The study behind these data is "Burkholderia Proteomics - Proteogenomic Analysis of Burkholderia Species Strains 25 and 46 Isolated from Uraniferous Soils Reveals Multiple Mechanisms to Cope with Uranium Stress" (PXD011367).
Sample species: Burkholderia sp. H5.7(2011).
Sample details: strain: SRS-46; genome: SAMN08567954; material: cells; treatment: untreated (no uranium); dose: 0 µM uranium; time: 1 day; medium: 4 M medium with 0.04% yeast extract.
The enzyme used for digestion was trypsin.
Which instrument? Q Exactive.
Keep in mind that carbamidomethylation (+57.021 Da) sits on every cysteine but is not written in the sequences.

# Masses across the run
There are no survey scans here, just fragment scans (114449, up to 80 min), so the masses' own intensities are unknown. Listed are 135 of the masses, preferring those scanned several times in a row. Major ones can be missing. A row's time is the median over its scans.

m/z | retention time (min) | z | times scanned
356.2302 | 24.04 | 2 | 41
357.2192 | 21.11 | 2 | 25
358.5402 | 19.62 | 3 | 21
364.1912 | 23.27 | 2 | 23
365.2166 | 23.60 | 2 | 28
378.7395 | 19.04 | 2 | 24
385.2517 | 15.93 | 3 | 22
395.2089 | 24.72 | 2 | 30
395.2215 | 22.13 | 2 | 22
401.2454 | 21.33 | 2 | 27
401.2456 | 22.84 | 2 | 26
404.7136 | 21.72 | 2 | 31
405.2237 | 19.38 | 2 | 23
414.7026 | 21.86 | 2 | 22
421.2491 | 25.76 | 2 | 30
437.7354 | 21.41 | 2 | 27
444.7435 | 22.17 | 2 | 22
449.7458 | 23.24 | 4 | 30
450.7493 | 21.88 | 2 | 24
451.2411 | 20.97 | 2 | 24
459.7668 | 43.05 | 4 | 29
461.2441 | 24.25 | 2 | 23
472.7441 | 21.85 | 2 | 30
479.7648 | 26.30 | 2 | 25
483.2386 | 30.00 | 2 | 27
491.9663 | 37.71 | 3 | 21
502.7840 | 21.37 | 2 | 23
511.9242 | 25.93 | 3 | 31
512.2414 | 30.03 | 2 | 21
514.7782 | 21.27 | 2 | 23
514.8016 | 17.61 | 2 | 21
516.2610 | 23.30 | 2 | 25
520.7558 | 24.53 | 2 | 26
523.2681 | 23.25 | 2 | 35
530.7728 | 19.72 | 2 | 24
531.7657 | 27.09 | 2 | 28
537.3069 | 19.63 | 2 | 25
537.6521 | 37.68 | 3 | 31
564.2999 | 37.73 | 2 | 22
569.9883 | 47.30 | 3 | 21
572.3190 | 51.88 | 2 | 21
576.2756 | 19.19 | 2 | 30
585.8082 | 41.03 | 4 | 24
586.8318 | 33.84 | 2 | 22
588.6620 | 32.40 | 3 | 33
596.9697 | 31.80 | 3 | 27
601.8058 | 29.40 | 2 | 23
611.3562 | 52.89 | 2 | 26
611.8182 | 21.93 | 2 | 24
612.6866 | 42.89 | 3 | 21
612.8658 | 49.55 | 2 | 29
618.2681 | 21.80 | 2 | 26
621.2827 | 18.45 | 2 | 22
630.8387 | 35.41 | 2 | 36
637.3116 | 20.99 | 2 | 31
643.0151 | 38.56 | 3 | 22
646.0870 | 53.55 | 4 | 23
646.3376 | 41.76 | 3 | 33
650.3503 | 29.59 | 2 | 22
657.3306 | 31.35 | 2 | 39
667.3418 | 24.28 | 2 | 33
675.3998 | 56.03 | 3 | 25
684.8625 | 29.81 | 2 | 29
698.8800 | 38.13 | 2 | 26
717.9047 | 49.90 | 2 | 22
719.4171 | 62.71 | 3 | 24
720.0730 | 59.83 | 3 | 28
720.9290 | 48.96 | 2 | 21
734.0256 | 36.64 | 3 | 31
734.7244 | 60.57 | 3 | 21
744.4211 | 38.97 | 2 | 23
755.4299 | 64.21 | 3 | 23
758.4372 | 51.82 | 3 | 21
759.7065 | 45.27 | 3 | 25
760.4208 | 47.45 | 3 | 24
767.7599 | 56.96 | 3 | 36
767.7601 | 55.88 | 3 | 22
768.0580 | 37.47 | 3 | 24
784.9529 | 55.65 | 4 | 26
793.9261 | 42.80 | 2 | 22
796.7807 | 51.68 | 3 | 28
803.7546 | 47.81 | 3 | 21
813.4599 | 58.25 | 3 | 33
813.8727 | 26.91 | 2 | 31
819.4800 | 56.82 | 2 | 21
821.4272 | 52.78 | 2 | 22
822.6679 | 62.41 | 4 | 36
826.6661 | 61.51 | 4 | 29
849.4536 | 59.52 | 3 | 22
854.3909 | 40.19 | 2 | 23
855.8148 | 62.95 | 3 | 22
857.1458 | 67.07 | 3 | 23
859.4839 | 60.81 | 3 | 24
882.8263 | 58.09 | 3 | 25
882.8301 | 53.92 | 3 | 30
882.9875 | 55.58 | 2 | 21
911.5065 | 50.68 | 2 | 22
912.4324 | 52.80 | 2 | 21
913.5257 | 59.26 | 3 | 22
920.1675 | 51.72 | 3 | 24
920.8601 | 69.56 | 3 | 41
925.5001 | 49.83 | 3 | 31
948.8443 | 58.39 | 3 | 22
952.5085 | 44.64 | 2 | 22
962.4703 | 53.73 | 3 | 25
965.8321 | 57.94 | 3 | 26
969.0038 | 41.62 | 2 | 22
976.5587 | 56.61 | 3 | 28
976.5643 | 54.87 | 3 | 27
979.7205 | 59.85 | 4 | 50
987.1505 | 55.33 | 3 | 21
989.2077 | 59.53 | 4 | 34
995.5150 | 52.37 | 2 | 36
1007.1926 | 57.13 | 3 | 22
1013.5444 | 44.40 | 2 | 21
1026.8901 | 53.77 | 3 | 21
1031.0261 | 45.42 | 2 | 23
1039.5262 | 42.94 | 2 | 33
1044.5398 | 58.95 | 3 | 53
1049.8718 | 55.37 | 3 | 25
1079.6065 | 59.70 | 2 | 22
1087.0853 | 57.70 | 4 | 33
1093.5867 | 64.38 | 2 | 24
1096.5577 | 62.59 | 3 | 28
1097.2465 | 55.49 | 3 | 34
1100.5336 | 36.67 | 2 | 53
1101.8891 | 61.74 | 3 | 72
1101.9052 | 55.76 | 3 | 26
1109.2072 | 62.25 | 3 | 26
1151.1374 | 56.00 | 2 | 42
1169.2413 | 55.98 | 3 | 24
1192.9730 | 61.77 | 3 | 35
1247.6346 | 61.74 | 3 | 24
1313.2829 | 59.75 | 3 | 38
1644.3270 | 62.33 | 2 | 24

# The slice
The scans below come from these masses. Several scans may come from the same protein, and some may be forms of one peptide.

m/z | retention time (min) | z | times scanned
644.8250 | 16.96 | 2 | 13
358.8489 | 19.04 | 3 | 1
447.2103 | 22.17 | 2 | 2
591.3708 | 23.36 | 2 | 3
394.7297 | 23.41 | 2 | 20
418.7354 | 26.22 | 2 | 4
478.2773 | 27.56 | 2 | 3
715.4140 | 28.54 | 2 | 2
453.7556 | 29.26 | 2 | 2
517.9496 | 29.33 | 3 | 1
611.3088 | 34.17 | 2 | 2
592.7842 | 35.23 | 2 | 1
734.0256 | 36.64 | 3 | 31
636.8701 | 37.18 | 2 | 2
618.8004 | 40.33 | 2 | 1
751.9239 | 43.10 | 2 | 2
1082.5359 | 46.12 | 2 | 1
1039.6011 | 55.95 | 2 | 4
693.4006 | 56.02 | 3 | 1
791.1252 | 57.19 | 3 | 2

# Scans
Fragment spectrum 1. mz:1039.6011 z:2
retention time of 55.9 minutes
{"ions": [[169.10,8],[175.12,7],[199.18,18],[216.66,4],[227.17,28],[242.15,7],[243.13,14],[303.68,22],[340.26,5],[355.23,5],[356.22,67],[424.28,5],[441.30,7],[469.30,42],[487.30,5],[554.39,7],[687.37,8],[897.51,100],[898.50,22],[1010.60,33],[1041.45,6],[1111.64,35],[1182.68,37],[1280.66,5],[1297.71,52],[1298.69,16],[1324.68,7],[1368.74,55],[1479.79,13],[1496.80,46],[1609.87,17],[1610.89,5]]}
Identified fragments:
- y(1), 175.12
- y(4), 487.30
- y(6), 687.37
- y(8), 897.51
- y(9), 1010.60
- y(10), 1111.64
- y(11), 1182.68
- y(12), 1297.71
- y(13), 1368.74
- y(14), 1496.80
- y(15), 1609.87
- b(2), 227.17
- b(3), 356.22
- b(4), 469.30
- y(14)-NH3, 1479.79
- a(2), 199.18
- a(4), 441.30
- internal LQ, 242.15
- internal LE, 243.13
- internal LLQ, 355.23
Call: LLELLQADATLPIAELAQR, 0.99

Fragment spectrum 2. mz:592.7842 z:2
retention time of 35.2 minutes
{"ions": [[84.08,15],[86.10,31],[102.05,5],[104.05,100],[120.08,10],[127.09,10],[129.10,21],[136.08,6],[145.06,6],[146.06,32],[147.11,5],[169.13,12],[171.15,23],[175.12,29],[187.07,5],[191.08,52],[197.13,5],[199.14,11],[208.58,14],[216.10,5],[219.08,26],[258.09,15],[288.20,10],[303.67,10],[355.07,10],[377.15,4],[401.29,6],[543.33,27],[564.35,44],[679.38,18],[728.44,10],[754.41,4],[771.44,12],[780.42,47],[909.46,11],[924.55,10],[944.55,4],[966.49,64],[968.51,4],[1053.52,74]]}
Identified fragments:
- y(1), 175.12
- y(2), 288.20
- y(3), 401.29
- y(4), 564.35
- y(5), 679.38
- y(6), 780.42
- y(7), 909.46
- y(8), 966.49
- y(9), 1053.52
- b(2), 219.08
- b(3)-H2O, 258.09
- a(2), 191.08
- internal SG, 145.06
- internal GE, 187.07
- imm(L/I), 86.10
- imm(E), 102.05
- imm(M), 104.05
- imm(Y), 136.08
Call: MSGETDYLLR, 0.99

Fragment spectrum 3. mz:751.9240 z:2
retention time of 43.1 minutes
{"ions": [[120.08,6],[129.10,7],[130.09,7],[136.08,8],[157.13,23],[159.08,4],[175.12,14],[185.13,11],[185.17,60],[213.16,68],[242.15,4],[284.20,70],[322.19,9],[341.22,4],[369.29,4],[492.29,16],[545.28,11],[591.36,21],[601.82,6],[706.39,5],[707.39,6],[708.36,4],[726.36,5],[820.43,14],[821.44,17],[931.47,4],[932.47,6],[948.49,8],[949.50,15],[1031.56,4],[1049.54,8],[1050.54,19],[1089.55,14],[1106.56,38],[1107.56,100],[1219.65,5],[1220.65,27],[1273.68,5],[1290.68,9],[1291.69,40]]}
Identified fragments:
- y(1), 175.12
- y(2), 322.19
- y(4), 492.29
- y(5), 591.36
- y(6), 706.39
- y(7), 820.43
- y(8), 948.49
- y(9), 1049.54
- y(10), 1106.56
- y(11), 1219.65
- y(12), 1290.68
- b(2), 213.16
- b(3), 284.20
- y(8)-NH3, 931.47
- a(2), 185.17
- internal IA-CO, 157.13
- internal GT, 159.08
- internal IA, 185.13
- internal AIG, 242.15
- imm(F), 120.08
Call: VIAIGTQNDVGLFR, 0.99

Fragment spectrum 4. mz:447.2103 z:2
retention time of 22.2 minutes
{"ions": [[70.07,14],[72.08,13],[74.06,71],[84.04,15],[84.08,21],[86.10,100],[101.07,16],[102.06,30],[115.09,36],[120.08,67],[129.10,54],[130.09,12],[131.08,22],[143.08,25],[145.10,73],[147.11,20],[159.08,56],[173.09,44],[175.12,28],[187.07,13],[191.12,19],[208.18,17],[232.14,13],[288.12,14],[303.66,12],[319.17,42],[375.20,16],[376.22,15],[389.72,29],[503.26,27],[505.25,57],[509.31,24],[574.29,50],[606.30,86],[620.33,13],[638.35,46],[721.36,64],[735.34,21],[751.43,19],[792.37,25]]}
Identified fragments:
- y(1), 175.12
- y(2), 232.14
- y(3), 319.17
- y(4), 505.25
- y(5), 606.30
- y(5)++, 303.66
- y(6), 735.34
- y(7), 792.37
- b(2), 159.08
- b(3), 288.12
- a(1), 74.06
- a(2), 131.08
- imm(E-H2O), 84.04
- imm(E), 102.06
Call: TGETWSGR, 0.99

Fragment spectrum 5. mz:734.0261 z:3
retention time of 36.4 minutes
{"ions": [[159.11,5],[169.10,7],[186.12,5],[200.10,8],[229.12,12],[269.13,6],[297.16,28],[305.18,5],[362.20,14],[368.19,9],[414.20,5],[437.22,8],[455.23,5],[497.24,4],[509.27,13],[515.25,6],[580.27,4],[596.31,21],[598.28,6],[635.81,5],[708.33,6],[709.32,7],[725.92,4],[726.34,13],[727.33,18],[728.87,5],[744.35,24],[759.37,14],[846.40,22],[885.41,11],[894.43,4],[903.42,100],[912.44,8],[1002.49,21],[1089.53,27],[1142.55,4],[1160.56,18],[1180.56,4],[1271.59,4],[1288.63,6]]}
Identified fragments: none made
Call: none found

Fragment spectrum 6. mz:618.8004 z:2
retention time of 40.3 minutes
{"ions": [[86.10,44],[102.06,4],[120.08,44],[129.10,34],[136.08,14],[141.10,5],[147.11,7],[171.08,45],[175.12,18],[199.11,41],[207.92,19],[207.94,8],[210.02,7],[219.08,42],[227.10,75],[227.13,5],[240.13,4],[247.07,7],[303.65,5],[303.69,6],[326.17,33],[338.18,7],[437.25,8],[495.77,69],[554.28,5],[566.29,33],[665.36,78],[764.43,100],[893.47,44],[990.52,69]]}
Identified fragments:
- y(1), 175.12
- y(2), 338.18
- y(3), 437.25
- y(4), 566.29
- y(5), 665.36
- y(6), 764.43
- y(7), 893.47
- y(8), 990.52
- y(8)++, 495.77
- b(2), 247.07
- a(2), 219.08
- internal PE-CO, 199.11
- internal PE, 227.10
- internal PEV, 326.17
- internal PEVVE, 554.28
- imm(E), 102.06
- imm(Y), 136.08
Call: DMPEVVEVYR, 0.99

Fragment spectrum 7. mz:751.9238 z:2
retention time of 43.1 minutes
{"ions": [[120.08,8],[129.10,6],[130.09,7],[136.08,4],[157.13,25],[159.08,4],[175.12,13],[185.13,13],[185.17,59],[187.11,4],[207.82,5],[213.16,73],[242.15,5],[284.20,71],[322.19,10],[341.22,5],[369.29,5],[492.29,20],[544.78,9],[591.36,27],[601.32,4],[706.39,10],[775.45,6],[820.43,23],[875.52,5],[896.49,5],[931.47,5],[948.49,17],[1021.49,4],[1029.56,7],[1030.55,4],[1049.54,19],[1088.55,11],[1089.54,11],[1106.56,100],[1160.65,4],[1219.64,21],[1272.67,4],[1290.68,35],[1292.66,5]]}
Same precursor as scan 3 and at about the same time. Recurring here: that scan's y(5), y(6), y(7), y(8), y(9), y(10), y(11) and y(12).
Identified fragments:
- y(1), 175.12
- y(2), 322.19
- y(4), 492.29
- y(5), 591.36
- y(6), 706.39
- y(7), 820.43
- y(8), 948.49
- y(9), 1049.54
- y(10), 1106.56
- y(11), 1219.64
- y(12), 1290.68
- b(2), 213.16
- b(3), 284.20
- y(8)-NH3, 931.47
- y(10)-H2O, 1088.55
- y(10)-NH3, 1089.54
- y(10)-H2O++, 544.78
- y(11)-H2O++, 601.32
- y(12)-H2O, 1272.67
- a(2), 185.17
- internal IA-CO, 157.13
- internal GT, 159.08
- internal IA, 185.13
- internal AIG, 242.15
- imm(F), 120.08
Call: VIAIGTQNDVGLFR, 0.99

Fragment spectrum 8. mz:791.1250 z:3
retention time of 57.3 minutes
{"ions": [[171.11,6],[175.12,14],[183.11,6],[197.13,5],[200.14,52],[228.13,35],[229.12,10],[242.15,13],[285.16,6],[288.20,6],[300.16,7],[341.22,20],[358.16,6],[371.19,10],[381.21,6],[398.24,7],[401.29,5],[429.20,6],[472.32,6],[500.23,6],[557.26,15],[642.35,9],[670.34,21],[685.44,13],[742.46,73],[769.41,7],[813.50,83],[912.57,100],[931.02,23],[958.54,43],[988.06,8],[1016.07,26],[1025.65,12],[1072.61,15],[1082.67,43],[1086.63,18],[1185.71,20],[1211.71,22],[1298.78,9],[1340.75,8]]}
Identified fragments:
- y(1), 175.12
- y(8), 958.54
- y(9), 1086.63
- y(10), 1185.71
- y(11), 1298.78
- y(16)++, 931.02
- y(18)++, 1016.07
- y(19)++, 1072.61
- b(2), 228.13
- b(3), 341.22
- b(4), 398.24
- b(4)-NH3, 381.21
- a(2), 200.14
- internal GVQ, 285.16
Call: NLLGIGVQDYIVKPLTVELMR, 0.90

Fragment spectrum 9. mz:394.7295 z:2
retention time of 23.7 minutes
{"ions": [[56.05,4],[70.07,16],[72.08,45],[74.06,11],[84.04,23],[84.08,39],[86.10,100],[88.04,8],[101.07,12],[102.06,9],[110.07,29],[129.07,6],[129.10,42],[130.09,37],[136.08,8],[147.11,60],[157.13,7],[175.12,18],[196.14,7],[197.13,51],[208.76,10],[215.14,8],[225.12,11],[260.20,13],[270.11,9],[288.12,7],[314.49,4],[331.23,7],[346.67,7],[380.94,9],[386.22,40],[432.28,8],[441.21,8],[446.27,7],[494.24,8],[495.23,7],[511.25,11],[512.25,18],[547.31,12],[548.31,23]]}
Identified fragments: none made
Call: unidentified

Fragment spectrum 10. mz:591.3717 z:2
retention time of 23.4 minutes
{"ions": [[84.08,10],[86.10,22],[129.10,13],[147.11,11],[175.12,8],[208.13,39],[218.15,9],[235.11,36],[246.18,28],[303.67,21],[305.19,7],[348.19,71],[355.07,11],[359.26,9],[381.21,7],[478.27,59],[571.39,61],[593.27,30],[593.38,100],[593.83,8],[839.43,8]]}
Identified fragments: none made
Call: none found

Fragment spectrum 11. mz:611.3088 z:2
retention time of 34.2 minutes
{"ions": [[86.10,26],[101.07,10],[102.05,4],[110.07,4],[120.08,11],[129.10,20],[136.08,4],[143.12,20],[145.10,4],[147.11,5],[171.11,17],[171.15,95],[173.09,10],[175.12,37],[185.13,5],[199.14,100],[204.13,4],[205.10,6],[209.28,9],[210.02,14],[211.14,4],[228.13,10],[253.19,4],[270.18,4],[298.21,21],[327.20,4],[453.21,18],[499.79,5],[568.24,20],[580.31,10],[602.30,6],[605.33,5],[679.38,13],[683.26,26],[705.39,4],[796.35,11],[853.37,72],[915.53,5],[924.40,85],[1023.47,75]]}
Identified fragments:
- y(1), 175.12
- y(3), 453.21
- y(4), 568.24
- y(5), 683.26
- y(6), 796.35
- y(7), 853.37
- y(8), 924.40
- y(9), 1023.47
- b(2), 199.14
- b(3), 298.21
- a(2), 171.15
- precursor-H2O++, 602.30
- internal VA-CO, 143.12
- internal VA, 171.11
- internal VAG, 228.13
- internal VVAG, 327.20
- imm(L/I), 86.10
- imm(Y), 136.08
Call: VVVAGIDDYDR, 0.99

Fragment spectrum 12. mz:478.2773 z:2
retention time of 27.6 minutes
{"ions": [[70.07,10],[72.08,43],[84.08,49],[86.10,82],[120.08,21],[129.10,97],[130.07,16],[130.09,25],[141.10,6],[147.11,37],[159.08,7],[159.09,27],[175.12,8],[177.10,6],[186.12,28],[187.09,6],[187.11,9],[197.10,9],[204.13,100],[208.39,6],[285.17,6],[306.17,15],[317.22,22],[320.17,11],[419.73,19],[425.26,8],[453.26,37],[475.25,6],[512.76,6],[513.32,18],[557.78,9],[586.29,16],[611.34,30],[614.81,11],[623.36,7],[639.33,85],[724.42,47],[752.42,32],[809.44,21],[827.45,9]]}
Identified fragments:
- y(1), 147.11
- y(2), 204.13
- y(3), 317.22
- b(3), 285.17
- b(5), 453.26
- b(6), 639.33
- b(6)++, 320.17
- b(7), 752.42
- b(8), 809.44
- y(1)-H2O, 129.10
- y(1)-NH3, 130.09
- y(2)-H2O, 186.12
- y(2)-NH3, 187.11
- b(2)-NH3, 197.10
- a(5), 425.26
- a(6), 611.34
- a(7), 724.42
- imm(P), 70.07
- imm(K-NH3), 84.08
- imm(L/I), 86.10
- imm(W), 159.09
Call: GRAPAWLGK, 0.99

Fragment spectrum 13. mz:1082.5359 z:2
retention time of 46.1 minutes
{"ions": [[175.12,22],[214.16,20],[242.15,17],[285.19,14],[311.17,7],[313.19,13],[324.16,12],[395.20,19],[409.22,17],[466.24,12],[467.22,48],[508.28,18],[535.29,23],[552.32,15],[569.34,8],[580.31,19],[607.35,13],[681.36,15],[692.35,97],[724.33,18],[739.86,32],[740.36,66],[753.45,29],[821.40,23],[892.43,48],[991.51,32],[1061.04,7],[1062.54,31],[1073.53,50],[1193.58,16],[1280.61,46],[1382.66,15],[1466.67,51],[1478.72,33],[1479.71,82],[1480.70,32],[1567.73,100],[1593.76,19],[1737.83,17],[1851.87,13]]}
Identified fragments:
- y(1), 175.12
- y(3), 409.22
- y(5), 692.35
- y(6), 821.40
- y(7), 892.43
- y(8), 991.51
- y(9), 1062.54
- y(10), 1193.58
- y(11), 1280.61
- y(13), 1466.67
- y(14), 1567.73
- y(16), 1737.83
- y(17), 1851.87
- b(2), 242.15
- b(3), 313.19
- b(5)-H2O, 466.24
- b(5)-NH3, 467.22
- b(6)-NH3, 580.31
- b(7)-NH3, 681.36
- a(2), 214.16
- a(3), 285.19
- precursor-H2O++, 1073.53
Call: QLANGITGESMAVAEPWYAR, 0.99

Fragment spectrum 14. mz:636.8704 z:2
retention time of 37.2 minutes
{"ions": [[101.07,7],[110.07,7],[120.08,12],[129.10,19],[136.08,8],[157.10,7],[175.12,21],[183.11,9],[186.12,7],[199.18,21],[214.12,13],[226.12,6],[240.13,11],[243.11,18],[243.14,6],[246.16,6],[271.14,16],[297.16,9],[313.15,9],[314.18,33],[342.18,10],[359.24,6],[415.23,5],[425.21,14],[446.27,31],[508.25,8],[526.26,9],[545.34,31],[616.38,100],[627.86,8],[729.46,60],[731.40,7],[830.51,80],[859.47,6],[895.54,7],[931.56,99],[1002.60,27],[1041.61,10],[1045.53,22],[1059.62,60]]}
Identified fragments:
- y(1), 175.12
- y(2), 246.16
- y(3), 359.24
- y(4), 446.27
- y(5), 545.34
- y(6), 616.38
- y(7), 729.46
- y(8), 830.51
- y(9), 931.56
- y(10), 1002.60
- y(11), 1059.62
- b(3), 214.12
- b(4), 271.14
- b(5), 342.18
- y(11)-H2O, 1041.61
- b(6)-H2O, 425.21
- b(7)-H2O, 526.26
- a(3), 186.12
- a(4), 243.14
- a(5), 314.18
- precursor-H2O++, 627.86
- internal GV-CO, 129.10
- internal GV, 157.10
Call: GGVGATTIAVSLAR, 0.99

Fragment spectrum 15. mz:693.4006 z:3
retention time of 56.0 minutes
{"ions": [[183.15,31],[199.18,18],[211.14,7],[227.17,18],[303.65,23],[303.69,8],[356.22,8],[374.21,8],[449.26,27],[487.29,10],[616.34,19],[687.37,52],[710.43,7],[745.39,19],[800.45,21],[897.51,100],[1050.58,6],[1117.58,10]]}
Same neutral mass as scan 1, in a different charge state and at about the same time. Recurring here: that scan's b(2), b(3), y(4), y(6) and y(8).
Identified fragments:
- y(3), 374.21
- y(4), 487.29
- y(5), 616.34
- y(6), 687.37
- y(7), 800.45
- y(8), 897.51
- y(8)++, 449.26
- b(2), 227.17
- b(3), 356.22
- b(6), 710.43
- b(10)-H2O, 1050.58
- a(2), 199.18
- internal LP-CO, 183.15
- internal LP, 211.14
Call: LLELLQADATLPIAELAQR, 0.99

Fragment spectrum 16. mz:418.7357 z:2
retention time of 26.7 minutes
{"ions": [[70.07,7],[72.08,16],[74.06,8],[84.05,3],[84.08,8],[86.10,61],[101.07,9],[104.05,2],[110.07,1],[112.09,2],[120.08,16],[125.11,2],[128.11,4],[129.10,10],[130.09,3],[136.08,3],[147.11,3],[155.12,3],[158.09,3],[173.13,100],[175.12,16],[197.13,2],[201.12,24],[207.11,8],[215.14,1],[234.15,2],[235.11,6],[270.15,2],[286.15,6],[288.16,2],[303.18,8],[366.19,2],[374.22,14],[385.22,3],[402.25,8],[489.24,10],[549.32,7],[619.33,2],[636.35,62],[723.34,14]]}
Identified fragments:
- y(1), 175.12
- y(3), 303.18
- y(4), 402.25
- y(5), 549.32
- y(6), 636.35
- b(2), 201.12
- b(3), 288.16
- y(1)-NH3, 158.09
- y(3)-NH3, 286.15
- y(4)-NH3, 385.22
- y(6)-NH3, 619.33
- b(3)-H2O, 270.15
- a(1), 74.06
- a(2), 173.13
- internal SF-CO, 207.11
- internal SF, 235.11
- imm(V), 72.08
- imm(R-NH3), 112.09
- imm(F), 120.08
Call: TVSFVGAR, 0.99

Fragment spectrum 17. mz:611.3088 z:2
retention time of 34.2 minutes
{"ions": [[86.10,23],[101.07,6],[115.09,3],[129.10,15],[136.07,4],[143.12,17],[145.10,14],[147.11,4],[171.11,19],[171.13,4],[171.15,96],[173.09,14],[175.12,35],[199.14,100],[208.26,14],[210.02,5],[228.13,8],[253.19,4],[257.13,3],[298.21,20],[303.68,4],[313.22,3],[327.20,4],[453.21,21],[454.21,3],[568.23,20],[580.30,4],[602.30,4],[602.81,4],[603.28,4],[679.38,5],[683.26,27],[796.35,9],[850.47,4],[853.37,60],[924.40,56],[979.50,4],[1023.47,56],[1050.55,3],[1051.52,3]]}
Same precursor as scan 11 and at about the same time. Shared peaks include that scan's y(1), y(3), y(4), y(5), y(6), y(7), y(8) and y(9).
Identified fragments:
- y(1), 175.12
- y(3), 453.21
- y(4), 568.23
- y(5), 683.26
- y(6), 796.35
- y(7), 853.37
- y(8), 924.40
- y(9), 1023.47
- b(2), 199.14
- b(3), 298.21
- a(2), 171.15
- precursor-H2O++, 602.30
- internal VA-CO, 143.12
- internal VA, 171.11
- internal VAG, 228.13
- internal VVAG, 327.20
- imm(L/I), 86.10
- imm(Y), 136.07
- precursor-H2O++ 13C, 602.81
Call: VVVAGIDDYDR, 0.99

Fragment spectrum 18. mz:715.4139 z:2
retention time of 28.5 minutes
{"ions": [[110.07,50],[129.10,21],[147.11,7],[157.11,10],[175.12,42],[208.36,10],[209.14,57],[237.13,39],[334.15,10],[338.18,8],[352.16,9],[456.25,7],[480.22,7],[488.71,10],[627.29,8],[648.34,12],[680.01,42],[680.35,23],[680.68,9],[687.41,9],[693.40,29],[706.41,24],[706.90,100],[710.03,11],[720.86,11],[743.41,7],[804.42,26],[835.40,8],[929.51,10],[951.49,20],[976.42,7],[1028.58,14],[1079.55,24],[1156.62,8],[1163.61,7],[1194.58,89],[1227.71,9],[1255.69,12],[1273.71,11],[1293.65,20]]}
Identified fragments:
- y(1), 175.12
- y(6), 687.41
- y(12), 1273.71
- b(7), 743.41
- b(9), 929.51
- b(10), 1028.58
- b(11), 1156.62
- b(12), 1255.69
- y(1)-H2O, 157.11
- b(9)-H2O++, 456.25
- a(12), 1227.71
- precursor-H2O++, 706.41
- precursor-NH3++, 706.90
Call: RALTATESVVQVR, 0.99

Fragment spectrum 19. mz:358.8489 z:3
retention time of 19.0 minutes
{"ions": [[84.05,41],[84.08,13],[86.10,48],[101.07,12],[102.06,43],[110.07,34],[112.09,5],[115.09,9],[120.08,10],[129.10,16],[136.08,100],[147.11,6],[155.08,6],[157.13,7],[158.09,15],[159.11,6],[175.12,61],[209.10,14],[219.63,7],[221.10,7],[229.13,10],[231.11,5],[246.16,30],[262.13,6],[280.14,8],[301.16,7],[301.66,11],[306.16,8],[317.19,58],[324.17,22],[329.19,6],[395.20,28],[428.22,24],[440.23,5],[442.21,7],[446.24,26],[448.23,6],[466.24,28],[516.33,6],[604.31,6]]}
Identified fragments:
- y(1), 175.12
- y(2), 246.16
- y(3), 317.19
- y(4), 446.24
- b(3), 324.17
- b(4), 395.20
- b(5), 466.24
- y(1)-NH3, 158.09
- y(2)-NH3, 229.13
- y(4)-H2O, 428.22
- b(3)-H2O, 306.16
- b(5)-H2O, 448.23
- a(2), 159.11
- internal HA, 209.10
- internal HAA, 280.14
- imm(E-H2O), 84.05
- imm(E), 102.06
- imm(H), 110.07
- imm(R-NH3), 112.09
- imm(Y), 136.08
Call: SVHAAYEAAR, 0.99

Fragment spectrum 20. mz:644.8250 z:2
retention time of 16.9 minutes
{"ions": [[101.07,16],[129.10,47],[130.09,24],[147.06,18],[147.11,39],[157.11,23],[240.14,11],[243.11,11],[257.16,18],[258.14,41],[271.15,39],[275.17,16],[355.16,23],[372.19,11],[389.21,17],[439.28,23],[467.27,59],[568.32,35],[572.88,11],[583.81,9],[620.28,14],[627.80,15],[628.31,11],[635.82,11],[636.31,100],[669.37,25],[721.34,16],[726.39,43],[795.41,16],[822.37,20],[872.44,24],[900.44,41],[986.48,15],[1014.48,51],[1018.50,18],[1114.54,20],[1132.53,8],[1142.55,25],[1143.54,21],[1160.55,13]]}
Identified fragments: none made
Call: none found

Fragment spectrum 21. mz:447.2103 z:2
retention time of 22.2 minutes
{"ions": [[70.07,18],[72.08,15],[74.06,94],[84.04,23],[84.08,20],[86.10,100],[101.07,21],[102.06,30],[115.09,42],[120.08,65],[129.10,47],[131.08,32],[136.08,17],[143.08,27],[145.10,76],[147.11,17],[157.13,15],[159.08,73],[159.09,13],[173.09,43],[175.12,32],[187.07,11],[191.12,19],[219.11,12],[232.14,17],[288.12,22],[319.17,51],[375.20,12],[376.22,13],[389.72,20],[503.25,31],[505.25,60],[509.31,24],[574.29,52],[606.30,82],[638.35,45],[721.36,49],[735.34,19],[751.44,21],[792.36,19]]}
The same precursor as scan 4 and at about the same time. The peaks in common include that scan's b(3), y(1), y(2), y(3), y(4), y(5), y(6) and y(7).
Identified fragments:
- y(1), 175.12
- y(2), 232.14
- y(3), 319.17
- y(4), 505.25
- y(5), 606.30
- y(6), 735.34
- y(7), 792.36
- b(2), 159.08
- b(3), 288.12
- a(1), 74.06
- a(2), 131.08
- imm(E-H2O), 84.04
- imm(E), 102.06
- imm(W), 159.09
Call: TGETWSGR, 0.99

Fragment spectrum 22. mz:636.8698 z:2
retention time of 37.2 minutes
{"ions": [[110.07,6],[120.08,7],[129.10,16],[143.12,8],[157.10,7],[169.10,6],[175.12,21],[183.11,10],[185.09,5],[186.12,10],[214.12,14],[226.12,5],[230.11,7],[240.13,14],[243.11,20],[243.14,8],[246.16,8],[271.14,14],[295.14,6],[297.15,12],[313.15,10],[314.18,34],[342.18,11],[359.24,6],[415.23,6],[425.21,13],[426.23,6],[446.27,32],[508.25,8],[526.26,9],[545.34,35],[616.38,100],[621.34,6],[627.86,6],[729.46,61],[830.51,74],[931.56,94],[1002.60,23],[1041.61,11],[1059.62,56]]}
The same precursor as scan 14 and at about the same time. The peaks in common include scan 14's y(4), y(5), y(6), y(7), y(8), y(9), y(10) and y(11).
Identified fragments:
- y(1), 175.12
- y(2), 246.16
- y(3), 359.24
- y(4), 446.27
- y(5), 545.34
- y(6), 616.38
- y(7), 729.46
- y(8), 830.51
- y(9), 931.56
- y(10), 1002.60
- y(11), 1059.62
- b(3), 214.12
- b(4), 271.14
- b(5), 342.18
- y(11)-H2O, 1041.61
- b(6)-H2O, 425.21
- b(7)-H2O, 526.26
- a(3), 186.12
- a(4), 243.14
- a(5), 314.18
- precursor-H2O++, 627.86
- internal GV-CO, 129.10
- internal GV, 157.10
- internal GAT, 230.11
Call: GGVGATTIAVSLAR, 0.99

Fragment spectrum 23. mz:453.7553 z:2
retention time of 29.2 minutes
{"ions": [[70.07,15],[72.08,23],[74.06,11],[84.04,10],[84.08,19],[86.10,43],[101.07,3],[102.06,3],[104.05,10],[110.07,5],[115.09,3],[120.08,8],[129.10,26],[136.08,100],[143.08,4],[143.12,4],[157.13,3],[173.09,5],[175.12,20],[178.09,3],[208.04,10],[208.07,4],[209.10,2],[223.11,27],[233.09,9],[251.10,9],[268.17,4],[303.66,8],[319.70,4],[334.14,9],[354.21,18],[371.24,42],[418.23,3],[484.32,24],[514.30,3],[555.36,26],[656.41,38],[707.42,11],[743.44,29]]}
Identified fragments:
- y(1), 175.12
- y(3), 371.24
- y(4), 484.32
- y(5), 555.36
- y(6), 656.41
- y(7), 743.44
- b(2), 251.10
- y(3)-NH3, 354.21
- y(6)-H2O++, 319.70
- b(2)-H2O, 233.09
- b(3)-H2O, 334.14
- a(2), 223.11
- internal TA, 173.09
- imm(P), 70.07
- imm(V), 72.08
- imm(T), 74.06
- imm(L/I), 86.10
- imm(Y), 136.08
Call: YSTALPVR, 0.99

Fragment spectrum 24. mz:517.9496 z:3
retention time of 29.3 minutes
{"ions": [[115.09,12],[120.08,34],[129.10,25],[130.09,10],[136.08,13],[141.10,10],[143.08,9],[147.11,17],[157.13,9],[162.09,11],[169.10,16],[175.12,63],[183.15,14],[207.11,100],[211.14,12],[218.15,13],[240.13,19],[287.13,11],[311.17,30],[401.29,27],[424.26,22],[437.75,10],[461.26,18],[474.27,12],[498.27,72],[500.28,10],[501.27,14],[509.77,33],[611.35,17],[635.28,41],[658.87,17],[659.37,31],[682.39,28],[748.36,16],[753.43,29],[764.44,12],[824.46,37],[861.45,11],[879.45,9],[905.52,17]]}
Identified fragments: none made
Call: no peptide assigned

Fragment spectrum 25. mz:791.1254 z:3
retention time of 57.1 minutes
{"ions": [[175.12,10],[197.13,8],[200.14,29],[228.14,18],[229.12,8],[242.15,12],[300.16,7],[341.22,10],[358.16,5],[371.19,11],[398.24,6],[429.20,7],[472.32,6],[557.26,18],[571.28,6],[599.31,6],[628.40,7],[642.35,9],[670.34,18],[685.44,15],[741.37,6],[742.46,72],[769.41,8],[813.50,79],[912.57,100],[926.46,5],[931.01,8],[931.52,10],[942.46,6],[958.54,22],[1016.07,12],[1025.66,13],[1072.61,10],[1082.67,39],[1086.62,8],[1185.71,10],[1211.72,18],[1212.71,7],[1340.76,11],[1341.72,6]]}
Same precursor as scan 8 and at about the same time. Recurring here: that scan's b(4), y(1), y(8), y(9), y(10), y(16)++, y(18)++ and y(19)++.
Identified fragments:
- y(1), 175.12
- y(8), 958.54
- y(9), 1086.62
- y(10), 1185.71
- y(16)++, 931.01
- y(18)++, 1016.07
- y(19)++, 1072.61
- b(2), 228.14
- b(3), 341.22
- b(4), 398.24
- a(2), 200.14
Call: NLLGIGVQDYIVKPLTVELMR, 0.90

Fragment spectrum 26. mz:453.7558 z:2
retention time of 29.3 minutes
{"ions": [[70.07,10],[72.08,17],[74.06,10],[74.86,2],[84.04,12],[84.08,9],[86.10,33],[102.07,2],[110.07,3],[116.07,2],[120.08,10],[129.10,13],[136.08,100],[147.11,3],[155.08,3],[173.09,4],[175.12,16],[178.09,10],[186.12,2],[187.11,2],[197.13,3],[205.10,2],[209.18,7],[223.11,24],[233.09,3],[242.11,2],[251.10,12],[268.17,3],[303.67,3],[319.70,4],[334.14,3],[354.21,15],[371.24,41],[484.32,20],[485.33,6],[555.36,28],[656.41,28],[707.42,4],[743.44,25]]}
The same precursor as scan 23 and at about the same time. The peaks in common include that scan's b(2), y(1), y(3), y(4), y(5), y(6) and y(7).
Identified fragments:
- y(1), 175.12
- y(3), 371.24
- y(4), 484.32
- y(5), 555.36
- y(6), 656.41
- y(7), 743.44
- b(2), 251.10
- y(3)-NH3, 354.21
- y(6)-H2O++, 319.70
- b(2)-H2O, 233.09
- b(3)-H2O, 334.14
- a(2), 223.11
- internal TA-H2O, 155.08
- internal TA, 173.09
- internal PV, 197.13
- imm(P), 70.07
- imm(V), 72.08
- imm(T), 74.06
- imm(L/I), 86.10
- imm(Y), 136.08
Call: YSTALPVR, 0.99

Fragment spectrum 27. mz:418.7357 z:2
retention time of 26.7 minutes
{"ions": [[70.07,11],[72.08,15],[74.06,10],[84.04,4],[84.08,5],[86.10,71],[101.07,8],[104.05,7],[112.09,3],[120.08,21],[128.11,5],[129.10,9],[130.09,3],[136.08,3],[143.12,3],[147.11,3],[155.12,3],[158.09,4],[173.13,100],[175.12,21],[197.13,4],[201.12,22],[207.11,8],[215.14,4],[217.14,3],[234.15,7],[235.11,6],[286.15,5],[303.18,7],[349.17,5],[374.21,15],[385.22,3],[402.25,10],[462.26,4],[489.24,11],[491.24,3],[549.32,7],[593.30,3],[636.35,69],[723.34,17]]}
The same precursor as scan 16 and at about the same time. The peaks in common include scan 16's b(2), y(1), y(3), y(4), y(5) and y(6).
Identified fragments:
- y(1), 175.12
- y(3), 303.18
- y(4), 402.25
- y(5), 549.32
- y(6), 636.35
- b(2), 201.12
- y(1)-NH3, 158.09
- y(3)-NH3, 286.15
- y(4)-NH3, 385.22
- a(1), 74.06
- a(2), 173.13
- internal SF-CO, 207.11
- internal SF, 235.11
- imm(V), 72.08
- imm(R-NH3), 112.09
- imm(F), 120.08
Call: TVSFVGAR, 0.99

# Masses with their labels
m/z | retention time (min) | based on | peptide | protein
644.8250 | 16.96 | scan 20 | not assigned | -
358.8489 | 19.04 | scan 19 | SVHAAYEAAR | Fimbrial protein (A0A117XTU0)
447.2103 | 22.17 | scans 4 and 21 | TGETWSGR | H-NS histone (A0A118N290)
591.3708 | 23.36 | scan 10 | not assigned | -
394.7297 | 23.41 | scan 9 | not assigned | -
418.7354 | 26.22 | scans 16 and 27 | TVSFVGAR | Fimbrial protein (A0A117XTU0)
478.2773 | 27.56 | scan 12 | GRAPAWLGK | H-NS histone (A0A118N290)
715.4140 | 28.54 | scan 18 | RALTATESVVQVR | Fimbrial protein (A0A117XTU0)
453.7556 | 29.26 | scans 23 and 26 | YSTALPVR | Transcriptional regulator (A0A0J5W7J1)
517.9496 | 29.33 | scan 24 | not assigned | -
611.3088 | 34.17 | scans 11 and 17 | VVVAGIDDYDR | Transcriptional regulator (A0A0J5W7J1)
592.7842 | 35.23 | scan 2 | MSGETDYLLR | Transcriptional regulator (A0A0J5W7J1)
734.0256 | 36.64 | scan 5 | not assigned | -
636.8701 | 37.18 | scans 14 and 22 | GGVGATTIAVSLAR | Fimbrial protein (A0A117XTU0)
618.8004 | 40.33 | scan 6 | DMPEVVEVYR | Transcriptional regulator (A0A0J5W7J1)
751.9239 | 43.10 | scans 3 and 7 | VIAIGTQNDVGLFR | a variant or close relative of Fimbrial protein (A0A117XTU0)
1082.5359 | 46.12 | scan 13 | QLANGITGESMAVAEPWYAR | Fimbrial protein (A0A117XTU0)
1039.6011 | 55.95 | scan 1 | LLELLQADATLPIAELAQR | Transcriptional regulator (A0A0J5W7J1)
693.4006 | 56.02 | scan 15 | LLELLQADATLPIAELAQR | Transcriptional regulator (A0A0J5W7J1)
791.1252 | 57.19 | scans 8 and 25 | NLLGIGVQDYIVKPLTVELMR | Fimbrial protein (A0A117XTU0)

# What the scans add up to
- Scans 1, 2, 6, 11, 15, 17, 23 and 26: 5 peptides of Transcriptional regulator (VL15_34600, A0A0J5W7J1, Burkholderia cepacia). These scans cover residues 8-26, 88-118 and 143-150 of its 156 residues.
- Scans 3, 7, 8, 13, 14, 16, 18, 19, 22, 25 and 27: 7 peptides of Fimbrial protein (WI38_19530, A0A117XTU0, Burkholderia ubonensis) or of its close relatives.
- Scans 4, 12 and 21: 2 peptides of H-NS histone (BGV66_32735, A0A118N290, Burkholderia ubonensis). These scans cover residues 71-87 of its 96 residues.